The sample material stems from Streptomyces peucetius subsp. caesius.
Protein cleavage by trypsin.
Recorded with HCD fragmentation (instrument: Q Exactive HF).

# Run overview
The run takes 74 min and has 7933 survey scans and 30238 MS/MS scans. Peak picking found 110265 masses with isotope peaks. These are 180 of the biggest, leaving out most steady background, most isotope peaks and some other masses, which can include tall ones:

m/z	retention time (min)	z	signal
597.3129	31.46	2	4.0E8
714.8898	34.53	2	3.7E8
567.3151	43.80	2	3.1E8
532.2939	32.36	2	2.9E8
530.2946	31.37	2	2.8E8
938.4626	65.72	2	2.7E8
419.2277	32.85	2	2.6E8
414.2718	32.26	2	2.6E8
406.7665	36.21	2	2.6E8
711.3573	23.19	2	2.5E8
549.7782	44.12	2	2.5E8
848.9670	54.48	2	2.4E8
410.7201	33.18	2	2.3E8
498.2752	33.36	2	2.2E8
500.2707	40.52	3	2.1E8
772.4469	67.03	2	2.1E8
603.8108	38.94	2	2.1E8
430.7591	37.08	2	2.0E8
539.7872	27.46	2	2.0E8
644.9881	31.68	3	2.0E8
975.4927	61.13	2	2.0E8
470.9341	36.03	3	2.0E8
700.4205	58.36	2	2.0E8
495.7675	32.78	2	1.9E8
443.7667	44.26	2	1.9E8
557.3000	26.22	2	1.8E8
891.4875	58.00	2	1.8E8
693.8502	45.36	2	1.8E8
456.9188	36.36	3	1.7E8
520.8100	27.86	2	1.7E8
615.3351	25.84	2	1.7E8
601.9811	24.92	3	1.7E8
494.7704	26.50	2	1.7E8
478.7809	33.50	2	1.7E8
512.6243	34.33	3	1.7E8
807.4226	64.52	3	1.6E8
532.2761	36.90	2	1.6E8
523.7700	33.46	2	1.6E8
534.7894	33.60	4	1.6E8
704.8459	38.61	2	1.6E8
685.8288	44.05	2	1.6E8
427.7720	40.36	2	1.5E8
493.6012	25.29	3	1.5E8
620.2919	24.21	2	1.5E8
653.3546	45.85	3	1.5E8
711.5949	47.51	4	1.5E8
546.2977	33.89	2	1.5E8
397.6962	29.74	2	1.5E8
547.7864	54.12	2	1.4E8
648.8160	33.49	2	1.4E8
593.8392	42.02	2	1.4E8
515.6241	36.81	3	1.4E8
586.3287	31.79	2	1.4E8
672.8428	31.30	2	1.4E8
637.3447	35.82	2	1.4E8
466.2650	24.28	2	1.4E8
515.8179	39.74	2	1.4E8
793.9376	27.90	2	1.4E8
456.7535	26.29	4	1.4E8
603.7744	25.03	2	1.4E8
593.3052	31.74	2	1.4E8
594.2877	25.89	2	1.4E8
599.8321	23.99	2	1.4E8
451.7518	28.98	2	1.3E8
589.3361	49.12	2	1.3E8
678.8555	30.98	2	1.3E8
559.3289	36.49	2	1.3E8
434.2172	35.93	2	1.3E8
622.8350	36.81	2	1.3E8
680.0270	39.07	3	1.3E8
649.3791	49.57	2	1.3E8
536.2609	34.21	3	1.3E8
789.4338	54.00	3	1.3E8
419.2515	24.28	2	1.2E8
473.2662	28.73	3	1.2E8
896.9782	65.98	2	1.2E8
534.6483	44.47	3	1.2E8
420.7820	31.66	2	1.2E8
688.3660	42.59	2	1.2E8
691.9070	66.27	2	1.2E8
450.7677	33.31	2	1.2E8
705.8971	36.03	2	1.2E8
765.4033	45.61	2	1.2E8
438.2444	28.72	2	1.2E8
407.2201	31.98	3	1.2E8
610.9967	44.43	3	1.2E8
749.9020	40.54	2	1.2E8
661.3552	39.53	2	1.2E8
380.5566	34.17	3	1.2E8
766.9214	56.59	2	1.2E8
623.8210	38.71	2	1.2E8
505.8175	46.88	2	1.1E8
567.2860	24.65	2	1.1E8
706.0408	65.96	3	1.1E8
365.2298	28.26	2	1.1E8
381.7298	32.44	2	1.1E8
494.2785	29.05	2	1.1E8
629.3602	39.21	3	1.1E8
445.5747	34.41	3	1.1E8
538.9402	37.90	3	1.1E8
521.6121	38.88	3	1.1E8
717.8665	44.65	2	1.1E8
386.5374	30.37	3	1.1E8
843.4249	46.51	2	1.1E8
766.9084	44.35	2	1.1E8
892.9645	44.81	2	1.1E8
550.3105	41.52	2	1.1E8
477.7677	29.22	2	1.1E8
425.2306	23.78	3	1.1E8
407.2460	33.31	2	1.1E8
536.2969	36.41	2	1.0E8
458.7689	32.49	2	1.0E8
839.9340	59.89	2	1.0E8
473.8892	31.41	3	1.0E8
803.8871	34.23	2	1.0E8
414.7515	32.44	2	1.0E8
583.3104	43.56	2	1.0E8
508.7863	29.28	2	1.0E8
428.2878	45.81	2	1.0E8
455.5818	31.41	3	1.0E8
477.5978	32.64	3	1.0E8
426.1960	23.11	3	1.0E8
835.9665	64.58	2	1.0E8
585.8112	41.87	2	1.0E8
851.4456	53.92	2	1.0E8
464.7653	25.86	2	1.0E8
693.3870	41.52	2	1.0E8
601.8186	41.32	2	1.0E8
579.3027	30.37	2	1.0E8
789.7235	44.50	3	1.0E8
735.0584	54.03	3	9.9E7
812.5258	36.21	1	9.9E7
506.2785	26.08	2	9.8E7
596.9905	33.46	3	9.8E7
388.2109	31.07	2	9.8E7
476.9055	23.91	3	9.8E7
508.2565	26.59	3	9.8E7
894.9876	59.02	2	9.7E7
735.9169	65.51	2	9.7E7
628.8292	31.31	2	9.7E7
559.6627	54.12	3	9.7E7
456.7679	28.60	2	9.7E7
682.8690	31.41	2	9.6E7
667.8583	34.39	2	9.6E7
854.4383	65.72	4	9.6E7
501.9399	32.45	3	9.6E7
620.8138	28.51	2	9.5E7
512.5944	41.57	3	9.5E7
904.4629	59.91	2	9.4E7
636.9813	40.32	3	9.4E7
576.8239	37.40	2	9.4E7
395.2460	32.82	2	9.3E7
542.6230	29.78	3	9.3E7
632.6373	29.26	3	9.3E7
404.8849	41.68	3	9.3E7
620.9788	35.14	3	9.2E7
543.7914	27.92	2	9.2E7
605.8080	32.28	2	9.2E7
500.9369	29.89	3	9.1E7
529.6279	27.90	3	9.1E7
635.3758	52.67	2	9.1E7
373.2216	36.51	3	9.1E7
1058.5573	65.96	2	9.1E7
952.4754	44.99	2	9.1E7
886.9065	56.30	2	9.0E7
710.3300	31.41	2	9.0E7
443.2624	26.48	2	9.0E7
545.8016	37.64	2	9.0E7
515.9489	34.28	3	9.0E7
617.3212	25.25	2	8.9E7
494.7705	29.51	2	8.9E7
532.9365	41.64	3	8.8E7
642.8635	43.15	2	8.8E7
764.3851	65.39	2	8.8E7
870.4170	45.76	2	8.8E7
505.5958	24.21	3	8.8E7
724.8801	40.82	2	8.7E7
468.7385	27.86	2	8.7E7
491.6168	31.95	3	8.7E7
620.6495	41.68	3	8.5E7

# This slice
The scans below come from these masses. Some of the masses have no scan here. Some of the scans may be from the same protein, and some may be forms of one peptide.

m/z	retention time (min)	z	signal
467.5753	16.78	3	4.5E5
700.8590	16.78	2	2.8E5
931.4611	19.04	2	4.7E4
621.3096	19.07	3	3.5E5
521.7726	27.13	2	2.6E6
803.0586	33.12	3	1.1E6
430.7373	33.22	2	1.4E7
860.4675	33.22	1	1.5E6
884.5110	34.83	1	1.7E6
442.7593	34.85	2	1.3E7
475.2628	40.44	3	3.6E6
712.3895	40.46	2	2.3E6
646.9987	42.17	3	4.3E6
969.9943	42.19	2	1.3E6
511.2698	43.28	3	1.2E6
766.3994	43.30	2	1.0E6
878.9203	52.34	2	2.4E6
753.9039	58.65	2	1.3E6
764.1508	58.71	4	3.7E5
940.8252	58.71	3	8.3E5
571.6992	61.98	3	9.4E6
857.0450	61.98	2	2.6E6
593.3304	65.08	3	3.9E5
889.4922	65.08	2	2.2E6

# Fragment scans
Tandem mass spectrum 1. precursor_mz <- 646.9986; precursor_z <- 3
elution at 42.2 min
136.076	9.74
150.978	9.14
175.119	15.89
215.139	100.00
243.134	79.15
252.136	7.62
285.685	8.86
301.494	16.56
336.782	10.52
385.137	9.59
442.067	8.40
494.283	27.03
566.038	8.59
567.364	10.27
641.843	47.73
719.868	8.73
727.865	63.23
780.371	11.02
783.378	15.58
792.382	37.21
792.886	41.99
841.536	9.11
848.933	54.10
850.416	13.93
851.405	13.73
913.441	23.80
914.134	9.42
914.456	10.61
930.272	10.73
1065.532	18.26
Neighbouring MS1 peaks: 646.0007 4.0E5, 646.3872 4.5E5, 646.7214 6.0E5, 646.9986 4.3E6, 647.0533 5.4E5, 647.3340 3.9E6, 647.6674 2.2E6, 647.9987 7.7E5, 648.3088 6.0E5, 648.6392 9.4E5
Possible peptides:
- IEIEGDTVTLASTDRYR [90%]
Labelled peaks:
mz,ion
136.076,Imm-Y
175.119,y1
215.139,a2
243.134,b2
494.283,y3
641.843,y11++
727.865,y13++
780.371,y6-NH3
783.378,y14-H2O++
792.382,y14++
792.886,b15-NH3++
848.933,y15++
850.416,y7-H2O
851.405,y7-NH3
913.441,y16++
1065.532,y9-NH3

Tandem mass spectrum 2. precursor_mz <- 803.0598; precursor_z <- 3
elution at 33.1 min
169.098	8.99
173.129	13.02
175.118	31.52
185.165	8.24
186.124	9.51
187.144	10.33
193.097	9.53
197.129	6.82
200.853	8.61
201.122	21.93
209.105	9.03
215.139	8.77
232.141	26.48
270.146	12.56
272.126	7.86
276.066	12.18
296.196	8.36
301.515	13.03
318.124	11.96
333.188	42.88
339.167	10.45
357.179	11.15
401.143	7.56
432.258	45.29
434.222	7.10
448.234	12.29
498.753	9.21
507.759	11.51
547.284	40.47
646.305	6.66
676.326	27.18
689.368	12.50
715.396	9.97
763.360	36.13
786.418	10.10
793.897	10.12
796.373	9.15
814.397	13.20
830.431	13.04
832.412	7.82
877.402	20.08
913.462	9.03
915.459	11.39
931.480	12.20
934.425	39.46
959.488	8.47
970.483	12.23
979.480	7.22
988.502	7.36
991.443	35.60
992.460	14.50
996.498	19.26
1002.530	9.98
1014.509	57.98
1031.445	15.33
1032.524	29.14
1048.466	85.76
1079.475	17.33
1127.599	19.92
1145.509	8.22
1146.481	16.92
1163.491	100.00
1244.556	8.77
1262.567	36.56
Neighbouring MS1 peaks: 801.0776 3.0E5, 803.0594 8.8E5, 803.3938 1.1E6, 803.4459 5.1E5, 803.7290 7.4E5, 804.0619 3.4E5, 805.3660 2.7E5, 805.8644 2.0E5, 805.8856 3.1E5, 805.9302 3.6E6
Possible peptides:
- VTITK[Carbamidomethyl]DDTTIVDGGGNSEDVTGR [60%]
- VTITKD[Carbamidomethyl]DTTIVDGGGNSEDVTGR [10%]
Labelled peaks (first sequence):
mz,ion
173.129,a2
175.118,y1
187.144,int TI-CO
197.129,int TI-H2O
201.122,b2
215.139,int TI
232.141,y2
272.126,int VDG
296.196,b3-H2O
333.188,y3
432.258,y4
507.759,b9-H2O++
547.284,y5
676.326,y6
715.396,b6
763.360,y7
814.397,b16-NH3++
830.431,b7
877.402,y8
913.462,b8-H2O
931.480,b8
934.425,y9
991.443,y10
1014.509,b9-H2O
1031.445,y11-NH3
1032.524,b9
1048.466,y11
1127.599,b10-H2O
1146.481,y12-NH3
1163.491,y12
1244.556,y13-H2O
1262.567,y13

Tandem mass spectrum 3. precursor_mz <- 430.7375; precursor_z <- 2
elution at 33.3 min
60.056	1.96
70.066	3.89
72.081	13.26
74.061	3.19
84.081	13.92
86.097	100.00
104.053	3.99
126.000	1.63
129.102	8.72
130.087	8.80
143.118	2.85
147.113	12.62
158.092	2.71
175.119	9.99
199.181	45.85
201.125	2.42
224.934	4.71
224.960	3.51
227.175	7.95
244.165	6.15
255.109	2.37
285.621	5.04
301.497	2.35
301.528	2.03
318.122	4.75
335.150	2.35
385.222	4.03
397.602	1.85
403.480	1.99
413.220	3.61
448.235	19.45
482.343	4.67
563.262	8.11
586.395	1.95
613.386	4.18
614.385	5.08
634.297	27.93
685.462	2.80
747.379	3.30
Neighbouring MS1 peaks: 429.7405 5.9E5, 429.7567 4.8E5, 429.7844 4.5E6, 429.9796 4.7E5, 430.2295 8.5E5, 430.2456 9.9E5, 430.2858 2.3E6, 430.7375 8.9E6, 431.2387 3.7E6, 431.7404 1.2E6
Possible peptides:
- LLADIC[Carbamidomethyl]R [99%]
Labelled peaks:
mz,ion
86.097,Imm-L/I
158.092,y1-NH3
175.119,y1
199.181,a2
227.175,b2
318.122,y2-NH3
335.150,y2
448.235,y3
563.262,y4
634.297,y5
747.379,y6

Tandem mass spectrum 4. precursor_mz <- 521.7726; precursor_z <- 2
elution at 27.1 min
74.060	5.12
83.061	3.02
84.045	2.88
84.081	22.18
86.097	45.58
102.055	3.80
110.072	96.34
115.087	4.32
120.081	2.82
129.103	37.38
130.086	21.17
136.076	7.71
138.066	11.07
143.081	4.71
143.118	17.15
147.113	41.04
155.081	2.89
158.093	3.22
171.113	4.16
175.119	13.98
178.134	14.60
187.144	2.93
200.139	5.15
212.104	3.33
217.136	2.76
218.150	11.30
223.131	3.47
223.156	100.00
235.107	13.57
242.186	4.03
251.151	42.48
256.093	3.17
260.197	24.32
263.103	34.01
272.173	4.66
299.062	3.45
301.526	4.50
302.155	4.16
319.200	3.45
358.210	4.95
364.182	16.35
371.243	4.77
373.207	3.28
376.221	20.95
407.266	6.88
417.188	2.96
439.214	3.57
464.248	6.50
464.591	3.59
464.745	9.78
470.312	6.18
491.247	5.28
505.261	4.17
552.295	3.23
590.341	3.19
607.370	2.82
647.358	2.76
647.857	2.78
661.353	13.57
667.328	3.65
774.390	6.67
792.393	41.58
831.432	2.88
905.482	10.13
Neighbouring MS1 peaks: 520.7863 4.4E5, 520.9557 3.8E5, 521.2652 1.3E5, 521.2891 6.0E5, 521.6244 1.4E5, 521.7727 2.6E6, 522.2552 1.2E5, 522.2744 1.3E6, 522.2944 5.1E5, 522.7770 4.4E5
Possible peptides:
- HIMGLDGTAK [99%]
Labelled peaks:
mz,ion
74.060,Imm-T
84.081,Imm-K-NH3
86.097,Imm-L/I
110.072,Imm-H
129.103,y1-H2O
130.086,y1-NH3
143.118,int GL-CO
147.113,y1
171.113,int GL
200.139,y2-H2O
218.150,y2
223.156,a2
251.151,b2
302.155,int IMG
319.200,y3
358.210,y4-H2O
364.182,b3-H2O
376.221,y4
439.214,b4
491.247,y5
552.295,b5
661.353,y7
667.328,b6
774.390,y8-H2O
792.393,y8
905.482,y9

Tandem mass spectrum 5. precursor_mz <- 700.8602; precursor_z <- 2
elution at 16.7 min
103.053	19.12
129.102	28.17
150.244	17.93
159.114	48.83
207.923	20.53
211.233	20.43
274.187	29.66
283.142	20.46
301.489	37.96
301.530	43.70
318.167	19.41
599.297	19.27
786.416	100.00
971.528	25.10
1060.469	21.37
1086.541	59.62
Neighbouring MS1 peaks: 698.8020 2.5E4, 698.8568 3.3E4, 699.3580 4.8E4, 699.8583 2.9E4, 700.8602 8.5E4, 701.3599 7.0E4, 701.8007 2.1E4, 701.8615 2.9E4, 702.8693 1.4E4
Possible peptides:
- SVQDGKPQTGEVR [90%]
Labelled peaks:
mz,ion
159.114,a2
274.187,y2
599.297,y11-NH3++
786.416,y7
971.528,y9
1086.541,y10

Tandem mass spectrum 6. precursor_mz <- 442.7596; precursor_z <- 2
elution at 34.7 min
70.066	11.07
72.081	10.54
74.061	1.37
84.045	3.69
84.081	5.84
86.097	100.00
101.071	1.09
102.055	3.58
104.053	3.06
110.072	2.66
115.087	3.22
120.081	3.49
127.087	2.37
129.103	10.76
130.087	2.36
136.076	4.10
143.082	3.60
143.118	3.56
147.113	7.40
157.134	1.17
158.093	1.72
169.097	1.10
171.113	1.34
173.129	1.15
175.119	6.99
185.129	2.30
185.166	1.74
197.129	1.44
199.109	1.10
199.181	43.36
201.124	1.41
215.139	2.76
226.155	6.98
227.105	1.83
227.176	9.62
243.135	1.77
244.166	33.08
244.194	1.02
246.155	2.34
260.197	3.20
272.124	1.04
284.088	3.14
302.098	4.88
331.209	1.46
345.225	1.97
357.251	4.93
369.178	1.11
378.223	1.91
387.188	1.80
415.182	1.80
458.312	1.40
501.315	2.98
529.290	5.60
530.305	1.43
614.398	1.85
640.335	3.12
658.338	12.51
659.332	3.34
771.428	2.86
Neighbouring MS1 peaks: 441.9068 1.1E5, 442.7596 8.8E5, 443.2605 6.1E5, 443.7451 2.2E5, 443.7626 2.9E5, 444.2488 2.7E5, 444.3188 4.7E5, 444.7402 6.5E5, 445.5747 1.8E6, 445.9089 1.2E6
Possible peptides:
- LLEGDLPK [99%]
Labelled peaks:
mz,ion
70.066,Imm-P
84.045,Imm-E-H2O
84.081,Imm-K-NH3
86.097,Imm-L/I
102.055,Imm-E
129.103,y1-H2O
130.087,y1-NH3
147.113,y1
199.181,a2
215.139,int LE-CO
226.155,y2-H2O
227.176,b2
243.135,int LE
244.166,y2
284.088,int EGD-H2O
302.098,int EGD
357.251,y3
415.182,int LEGD
529.290,y5
640.335,y6-H2O
658.338,y6
771.428,y7

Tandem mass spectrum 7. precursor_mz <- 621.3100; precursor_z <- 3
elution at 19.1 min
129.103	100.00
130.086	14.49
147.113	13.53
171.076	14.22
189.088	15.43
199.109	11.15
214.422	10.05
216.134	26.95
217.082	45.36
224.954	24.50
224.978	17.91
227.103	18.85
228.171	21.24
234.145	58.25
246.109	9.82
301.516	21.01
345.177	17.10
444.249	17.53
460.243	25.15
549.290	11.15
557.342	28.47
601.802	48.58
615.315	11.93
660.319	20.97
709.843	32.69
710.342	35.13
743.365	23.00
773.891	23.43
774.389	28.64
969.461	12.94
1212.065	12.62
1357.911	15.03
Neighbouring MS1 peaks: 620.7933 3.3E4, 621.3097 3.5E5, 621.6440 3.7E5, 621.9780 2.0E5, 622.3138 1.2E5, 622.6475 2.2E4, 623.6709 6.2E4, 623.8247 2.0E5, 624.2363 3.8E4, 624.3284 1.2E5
Possible peptides:
- TDVKTDVRTEEQPESK [90%]
Labelled peaks:
mz,ion
129.103,y1-H2O
130.086,y1-NH3
147.113,y1
189.088,a2
199.109,int PE-CO
216.134,y2-H2O
217.082,b2
227.103,int PE
228.171,int VK
234.145,y2
345.177,y3-H2O
444.249,b4
460.243,y4
549.290,y14+++
601.802,y10++
615.315,precursor-H2O+++
660.319,b6
709.843,y12++
710.342,y12++ M+1
773.891,y13++
774.389,y13++ M+1

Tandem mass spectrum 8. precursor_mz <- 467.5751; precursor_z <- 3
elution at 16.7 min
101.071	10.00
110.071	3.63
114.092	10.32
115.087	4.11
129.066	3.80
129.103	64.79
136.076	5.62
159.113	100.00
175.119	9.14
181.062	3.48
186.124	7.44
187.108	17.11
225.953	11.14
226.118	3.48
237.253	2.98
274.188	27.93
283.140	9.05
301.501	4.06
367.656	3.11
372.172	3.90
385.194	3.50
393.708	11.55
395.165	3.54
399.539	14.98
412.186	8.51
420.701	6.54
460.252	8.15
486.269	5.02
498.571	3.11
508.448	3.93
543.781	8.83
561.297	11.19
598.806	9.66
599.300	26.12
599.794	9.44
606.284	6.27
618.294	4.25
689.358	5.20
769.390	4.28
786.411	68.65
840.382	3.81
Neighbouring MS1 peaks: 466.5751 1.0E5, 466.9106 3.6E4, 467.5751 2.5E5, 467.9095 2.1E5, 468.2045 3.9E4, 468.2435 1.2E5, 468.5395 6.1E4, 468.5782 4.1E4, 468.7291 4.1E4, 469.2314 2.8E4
Possible peptides:
- SVQDGKPQTGEVR [99%]
Labelled peaks:
mz,ion
101.071,Imm-Q
159.113,a2
175.119,y1
186.124,int GK
187.108,b2
226.118,int PQ
274.188,y2
385.194,y7-NH3++
393.708,y7++
412.186,b4-H2O
460.252,y4
486.269,y9++
543.781,y10++
561.297,y5
598.806,y11-H2O++
599.300,y11-NH3++
689.358,y6
769.390,y7-NH3
786.411,y7

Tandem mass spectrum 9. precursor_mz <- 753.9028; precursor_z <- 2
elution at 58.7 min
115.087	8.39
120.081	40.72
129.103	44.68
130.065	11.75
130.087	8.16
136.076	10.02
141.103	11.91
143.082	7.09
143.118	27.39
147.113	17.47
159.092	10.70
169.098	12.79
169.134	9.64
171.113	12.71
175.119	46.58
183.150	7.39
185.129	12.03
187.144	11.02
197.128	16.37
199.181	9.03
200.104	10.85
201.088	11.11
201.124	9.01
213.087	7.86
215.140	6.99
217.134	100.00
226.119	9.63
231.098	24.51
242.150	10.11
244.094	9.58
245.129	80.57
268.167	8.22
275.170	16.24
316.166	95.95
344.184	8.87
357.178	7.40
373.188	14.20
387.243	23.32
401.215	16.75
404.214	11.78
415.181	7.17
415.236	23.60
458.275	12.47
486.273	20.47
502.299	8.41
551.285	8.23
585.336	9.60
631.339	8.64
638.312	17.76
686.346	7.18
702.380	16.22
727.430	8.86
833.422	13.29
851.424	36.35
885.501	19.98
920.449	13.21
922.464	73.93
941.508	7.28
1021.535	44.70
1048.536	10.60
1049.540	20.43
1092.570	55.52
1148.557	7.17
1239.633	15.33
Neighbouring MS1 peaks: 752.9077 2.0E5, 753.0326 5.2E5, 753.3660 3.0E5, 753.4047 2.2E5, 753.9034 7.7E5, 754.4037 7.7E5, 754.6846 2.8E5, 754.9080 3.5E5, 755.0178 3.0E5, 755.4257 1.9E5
Possible peptides:
- GIPFAVAVNSFEGAK [99%]
Labelled peaks:
mz,ion
120.081,Imm-F
129.103,y1-H2O
130.087,y1-NH3
143.118,a2
147.113,y1
171.113,b2
201.124,y2-NH3
242.150,int AVA
268.167,b3
275.170,y3
316.166,int PFA
387.243,a4
404.214,y4
415.236,b4
458.275,a5
486.273,b5
551.285,y5
585.336,b6
638.312,y6
833.422,y8-H2O
851.424,y8
922.464,y9
1021.535,y10
1092.570,y11
1239.633,y12

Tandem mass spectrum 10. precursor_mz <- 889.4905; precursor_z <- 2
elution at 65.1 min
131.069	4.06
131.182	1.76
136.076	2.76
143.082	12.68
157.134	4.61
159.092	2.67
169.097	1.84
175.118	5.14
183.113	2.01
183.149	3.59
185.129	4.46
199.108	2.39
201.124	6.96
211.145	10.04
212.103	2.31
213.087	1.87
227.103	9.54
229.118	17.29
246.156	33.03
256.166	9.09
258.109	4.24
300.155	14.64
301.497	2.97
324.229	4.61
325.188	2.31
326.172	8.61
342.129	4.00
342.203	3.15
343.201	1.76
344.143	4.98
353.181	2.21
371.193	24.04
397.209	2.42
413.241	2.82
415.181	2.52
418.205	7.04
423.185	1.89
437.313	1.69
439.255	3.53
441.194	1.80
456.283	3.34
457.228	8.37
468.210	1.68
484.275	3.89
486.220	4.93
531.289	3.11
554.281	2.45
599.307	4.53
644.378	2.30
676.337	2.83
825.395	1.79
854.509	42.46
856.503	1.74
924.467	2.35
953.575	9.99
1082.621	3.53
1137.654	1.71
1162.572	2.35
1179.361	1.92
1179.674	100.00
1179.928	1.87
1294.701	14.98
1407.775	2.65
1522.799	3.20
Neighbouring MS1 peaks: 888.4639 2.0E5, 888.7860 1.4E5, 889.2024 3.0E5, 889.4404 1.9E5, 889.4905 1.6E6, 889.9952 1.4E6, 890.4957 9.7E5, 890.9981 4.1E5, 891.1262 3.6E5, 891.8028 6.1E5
Possible peptides:
- AALDLDPEVPLLIGDAR [99%]
Labelled peaks:
mz,ion
143.082,b2
157.134,int AL-CO
175.118,y1
183.149,int PL-CO
185.129,int AL
199.108,int PE-CO
201.124,int LD-CO
211.145,int PL
213.087,int DP
227.103,int PE
229.118,int LD
246.156,y2
256.166,b3
300.155,int ALD
324.229,int PLL
326.172,int LDP
342.129,int DPE
342.203,int LDL
344.143,int DLD
353.181,b4-H2O
371.193,b4
413.241,int ALDL
418.205,y4
437.313,int PLLI
439.255,int EVPL
456.283,a5
457.228,int LDLD
484.275,b5
531.289,y5
599.307,b6
644.378,y6
825.395,b8
854.509,y8
924.467,b9
953.575,y9
1082.621,y10
1179.674,y11
1294.701,y12
1407.775,y13
1522.799,y14

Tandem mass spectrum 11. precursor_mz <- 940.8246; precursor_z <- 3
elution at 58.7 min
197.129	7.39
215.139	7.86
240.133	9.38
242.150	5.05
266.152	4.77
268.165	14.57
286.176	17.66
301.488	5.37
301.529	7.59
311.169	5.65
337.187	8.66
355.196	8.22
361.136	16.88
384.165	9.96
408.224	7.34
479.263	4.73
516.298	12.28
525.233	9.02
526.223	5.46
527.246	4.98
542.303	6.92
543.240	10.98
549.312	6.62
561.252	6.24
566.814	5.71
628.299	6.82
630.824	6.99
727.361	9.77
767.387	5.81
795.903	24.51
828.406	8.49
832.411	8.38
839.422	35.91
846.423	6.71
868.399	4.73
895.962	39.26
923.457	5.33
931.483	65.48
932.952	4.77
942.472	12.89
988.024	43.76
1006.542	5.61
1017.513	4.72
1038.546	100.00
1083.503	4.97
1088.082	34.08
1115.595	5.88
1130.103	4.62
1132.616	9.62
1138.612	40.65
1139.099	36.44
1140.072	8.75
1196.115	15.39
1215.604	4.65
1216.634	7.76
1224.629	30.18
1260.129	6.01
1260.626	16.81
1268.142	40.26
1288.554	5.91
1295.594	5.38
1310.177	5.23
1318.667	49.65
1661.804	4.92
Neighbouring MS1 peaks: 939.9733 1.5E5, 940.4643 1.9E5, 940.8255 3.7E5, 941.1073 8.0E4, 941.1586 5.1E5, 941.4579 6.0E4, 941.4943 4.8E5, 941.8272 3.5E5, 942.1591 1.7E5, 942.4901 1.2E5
Possible peptides:
- ALTSGDTVTLALSGSGAGEGLIGFEGAGRR [99%]
Labelled peaks:
mz,ion
197.129,int LT-H2O
215.139,int LT
268.165,b3-H2O
286.176,b3
355.196,b4-H2O
361.136,int TSGD
516.298,y5
527.246,b6-H2O
566.814,y11++
628.299,b7-H2O
727.361,b8-H2O
767.387,y16++
795.903,y17++
828.406,b9-H2O
832.411,y8-NH3
839.422,y18++
846.423,b9
895.962,y19++
931.483,y20++
988.024,y21++
1038.546,y22++
1088.082,y23++
1115.595,y11-NH3
1130.103,y24-NH3++
1132.616,y11
1138.612,y24++
1196.115,y25++
1224.629,y26++
1268.142,y27++
1318.667,y13

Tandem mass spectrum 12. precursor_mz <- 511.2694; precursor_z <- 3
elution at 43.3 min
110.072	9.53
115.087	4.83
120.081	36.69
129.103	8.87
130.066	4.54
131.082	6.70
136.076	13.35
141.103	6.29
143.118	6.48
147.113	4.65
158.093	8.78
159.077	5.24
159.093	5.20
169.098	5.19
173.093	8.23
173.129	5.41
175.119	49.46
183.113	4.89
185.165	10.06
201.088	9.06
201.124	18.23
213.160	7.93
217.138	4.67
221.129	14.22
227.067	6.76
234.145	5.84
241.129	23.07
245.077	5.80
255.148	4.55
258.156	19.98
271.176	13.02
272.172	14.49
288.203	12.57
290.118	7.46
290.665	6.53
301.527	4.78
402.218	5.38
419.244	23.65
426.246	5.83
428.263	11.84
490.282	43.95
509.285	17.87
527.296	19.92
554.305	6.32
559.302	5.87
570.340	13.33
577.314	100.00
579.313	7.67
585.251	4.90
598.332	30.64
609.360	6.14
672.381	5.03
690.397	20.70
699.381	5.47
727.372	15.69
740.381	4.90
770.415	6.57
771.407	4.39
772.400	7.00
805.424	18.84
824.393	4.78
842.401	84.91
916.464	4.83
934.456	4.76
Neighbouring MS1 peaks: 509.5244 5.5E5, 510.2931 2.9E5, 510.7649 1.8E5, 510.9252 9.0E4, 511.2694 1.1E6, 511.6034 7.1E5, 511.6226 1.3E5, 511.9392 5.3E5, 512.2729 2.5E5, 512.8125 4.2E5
Possible peptides:
- TRPATAEDLSAMLR [99%]
Labelled peaks:
mz,ion
131.082,int SA-CO
141.103,int PA-CO
158.093,y1-NH3
159.077,int SA
169.098,int PA
173.093,int AT
173.129,int LS-CO
175.119,y1
183.113,int LS-H2O
201.088,int AE
201.124,int LS
227.067,int ED-H2O
241.129,b2-NH3
245.077,int ED
255.148,b5-H2O++
258.156,b2
271.176,y2-NH3
288.203,y2
290.118,int SAM
290.665,b6-H2O++
402.218,y3-NH3
419.244,y3
426.246,b4
490.282,y4
509.285,b5-H2O
527.296,b5
559.302,y5-H2O
570.340,a6
577.314,y5
585.251,int PATAED
598.332,b6
672.381,y6-H2O
690.397,y6
699.381,a7
727.372,b7
805.424,y7
824.393,b8-H2O
842.401,b8
916.464,y8-H2O

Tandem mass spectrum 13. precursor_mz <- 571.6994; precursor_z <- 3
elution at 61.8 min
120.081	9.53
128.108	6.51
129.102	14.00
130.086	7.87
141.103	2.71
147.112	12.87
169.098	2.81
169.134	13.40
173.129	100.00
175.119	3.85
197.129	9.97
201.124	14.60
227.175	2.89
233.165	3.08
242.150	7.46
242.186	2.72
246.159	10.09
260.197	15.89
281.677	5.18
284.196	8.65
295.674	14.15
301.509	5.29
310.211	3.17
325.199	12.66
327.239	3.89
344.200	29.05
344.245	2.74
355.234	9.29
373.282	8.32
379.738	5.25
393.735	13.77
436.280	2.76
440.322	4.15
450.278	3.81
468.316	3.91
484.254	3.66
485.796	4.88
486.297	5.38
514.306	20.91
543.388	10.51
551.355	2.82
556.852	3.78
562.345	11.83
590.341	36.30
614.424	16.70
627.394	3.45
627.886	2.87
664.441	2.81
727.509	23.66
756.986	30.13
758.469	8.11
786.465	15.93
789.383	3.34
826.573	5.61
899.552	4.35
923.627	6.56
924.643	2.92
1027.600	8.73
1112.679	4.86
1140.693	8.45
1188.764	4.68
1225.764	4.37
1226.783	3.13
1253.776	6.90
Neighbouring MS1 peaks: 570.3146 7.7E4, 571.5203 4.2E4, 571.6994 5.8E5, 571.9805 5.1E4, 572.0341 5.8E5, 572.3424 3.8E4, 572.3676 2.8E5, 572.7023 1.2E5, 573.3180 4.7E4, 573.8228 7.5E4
Possible peptides:
- SLPARPPAPVLAGLLLK [99%]
Labelled peaks:
mz,ion
129.102,y1-H2O
130.086,y1-NH3
147.112,y1
173.129,a2
201.124,b2
242.150,int LAG
242.186,y2-H2O
260.197,y2
284.196,int VLA
310.211,int PVL
325.199,int PAR
355.234,int LAGL
373.282,y3
543.388,y5
551.355,int PVLAGL
590.341,int PARPPA
614.424,y6
727.509,y7
756.986,y15++
826.573,y8
923.627,y9
1188.764,y12

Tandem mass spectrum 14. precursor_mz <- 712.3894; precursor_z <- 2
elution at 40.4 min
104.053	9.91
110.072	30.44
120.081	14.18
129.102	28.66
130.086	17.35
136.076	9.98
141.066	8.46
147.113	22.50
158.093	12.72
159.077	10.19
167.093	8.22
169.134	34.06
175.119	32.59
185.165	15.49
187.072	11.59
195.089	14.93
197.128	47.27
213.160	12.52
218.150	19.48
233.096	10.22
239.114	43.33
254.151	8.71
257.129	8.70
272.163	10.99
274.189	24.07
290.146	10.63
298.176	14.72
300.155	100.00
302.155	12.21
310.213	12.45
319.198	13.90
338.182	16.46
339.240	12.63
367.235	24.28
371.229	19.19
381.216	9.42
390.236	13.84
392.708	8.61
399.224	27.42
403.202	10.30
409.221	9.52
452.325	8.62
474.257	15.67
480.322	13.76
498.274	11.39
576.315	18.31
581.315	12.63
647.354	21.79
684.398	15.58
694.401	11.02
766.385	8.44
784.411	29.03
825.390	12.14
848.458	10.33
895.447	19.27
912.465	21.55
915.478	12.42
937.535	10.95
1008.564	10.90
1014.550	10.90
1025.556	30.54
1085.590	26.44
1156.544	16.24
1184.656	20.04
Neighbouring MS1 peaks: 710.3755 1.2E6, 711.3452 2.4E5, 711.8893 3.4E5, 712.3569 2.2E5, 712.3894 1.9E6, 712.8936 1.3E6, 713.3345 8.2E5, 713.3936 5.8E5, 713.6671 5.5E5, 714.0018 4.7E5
Possible peptides:
- ADLVIQHAWATAK [99%]
Labelled peaks:
mz,ion
110.072,Imm-H
129.102,y1-H2O
130.086,y1-NH3
147.113,y1
159.077,a2
187.072,b2
218.150,y2
272.163,a3
300.155,b3
319.198,y3
371.229,a4
381.216,b4-H2O
390.236,y4
392.708,y7++
399.224,b4
576.315,y5
647.354,y6
784.411,y7
848.458,b8
895.447,y8-NH3
912.465,y8
1025.556,y9

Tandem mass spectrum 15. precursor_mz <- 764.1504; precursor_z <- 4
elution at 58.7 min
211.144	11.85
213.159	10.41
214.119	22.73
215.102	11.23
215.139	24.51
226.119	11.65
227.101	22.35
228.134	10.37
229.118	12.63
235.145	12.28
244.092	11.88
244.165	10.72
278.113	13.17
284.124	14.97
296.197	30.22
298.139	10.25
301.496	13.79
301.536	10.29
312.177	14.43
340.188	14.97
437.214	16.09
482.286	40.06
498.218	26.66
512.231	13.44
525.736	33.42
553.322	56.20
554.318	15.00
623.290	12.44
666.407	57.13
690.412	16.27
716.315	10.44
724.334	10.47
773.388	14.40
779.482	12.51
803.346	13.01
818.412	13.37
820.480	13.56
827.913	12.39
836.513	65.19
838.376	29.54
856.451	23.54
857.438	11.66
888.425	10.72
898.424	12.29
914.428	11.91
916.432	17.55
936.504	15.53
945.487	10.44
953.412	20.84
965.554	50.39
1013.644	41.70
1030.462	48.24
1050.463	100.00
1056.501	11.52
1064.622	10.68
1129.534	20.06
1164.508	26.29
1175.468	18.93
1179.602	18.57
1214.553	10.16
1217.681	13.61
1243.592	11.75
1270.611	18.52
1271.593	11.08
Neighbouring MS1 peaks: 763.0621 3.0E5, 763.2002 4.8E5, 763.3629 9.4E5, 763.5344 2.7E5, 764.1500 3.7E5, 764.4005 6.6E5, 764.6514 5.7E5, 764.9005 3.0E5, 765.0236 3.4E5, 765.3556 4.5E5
Possible peptides:
- LTVYNEPIQHPAEPADVDVEGILAGIHR [90%]
Labelled peaks:
mz,ion
215.139,b2
284.124,int PAD
296.197,b3-H2O
298.139,int PAE
312.177,y2
340.188,int EPI
482.286,y4
498.218,int PADVD
553.322,y5
666.407,y6
779.482,y7
836.513,y8
888.425,b16++
965.554,y9
1064.622,y10
1129.534,b21-NH3++

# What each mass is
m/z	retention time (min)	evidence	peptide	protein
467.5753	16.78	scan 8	SVQDGKPQTGEVR	-
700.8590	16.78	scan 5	SVQDGKPQTGEVR	-
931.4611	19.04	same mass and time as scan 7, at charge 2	TDVKTDVRTEEQPESK	-
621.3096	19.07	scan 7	TDVKTDVRTEEQPESK	-
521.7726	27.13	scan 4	HIMGLDGTAK	-
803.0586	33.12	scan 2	VTITK[Carbamidomethyl]DDTTIVDGGGNSEDVTGR (uncertain)	-
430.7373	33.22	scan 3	LLADIC[Carbamidomethyl]R	dnaN
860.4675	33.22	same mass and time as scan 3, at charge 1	LLADIC[Carbamidomethyl]R	dnaN
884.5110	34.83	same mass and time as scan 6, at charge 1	LLEGDLPK	dnaN
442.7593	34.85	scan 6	LLEGDLPK	dnaN
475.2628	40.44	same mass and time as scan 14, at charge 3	ADLVIQHAWATAK	-
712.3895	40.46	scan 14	ADLVIQHAWATAK	-
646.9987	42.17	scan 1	IEIEGDTVTLASTDRYR	dnaN
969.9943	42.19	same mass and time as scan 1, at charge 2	IEIEGDTVTLASTDRYR	dnaN
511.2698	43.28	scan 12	TRPATAEDLSAMLR	-
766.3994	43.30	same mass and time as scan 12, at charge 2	TRPATAEDLSAMLR	-
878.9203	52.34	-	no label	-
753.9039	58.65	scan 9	GIPFAVAVNSFEGAK	ATP/GTP-binding protein (A0ABY6I204)
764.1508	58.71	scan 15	LTVYNEPIQHPAEPADVDVEGILAGIHR	-
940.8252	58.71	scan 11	ALTSGDTVTLALSGSGAGEGLIGFEGAGRR	dnaN
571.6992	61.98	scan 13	SLPARPPAPVLAGLLLK	dnaN
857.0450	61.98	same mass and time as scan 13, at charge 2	SLPARPPAPVLAGLLLK	dnaN
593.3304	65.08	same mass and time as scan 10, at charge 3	AALDLDPEVPLLIGDAR	ATP/GTP-binding protein (A0ABY6I204)
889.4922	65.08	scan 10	AALDLDPEVPLLIGDAR	ATP/GTP-binding protein (A0ABY6I204)

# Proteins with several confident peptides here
- Scans 1, 3, 6, 11 and 13: 5 peptides of Beta sliding clamp (dnaN, A0ABY6IBE1). These scans cover residues 20-36, 73-79, 157-173, 205-234 and 239-246 of its 376 residues.
- Scans 9 and 10: 2 peptides of ATP/GTP-binding protein (OGH68_05685, A0ABY6I204). These scans cover residues 132-146 and 155-171 of its 200 residues.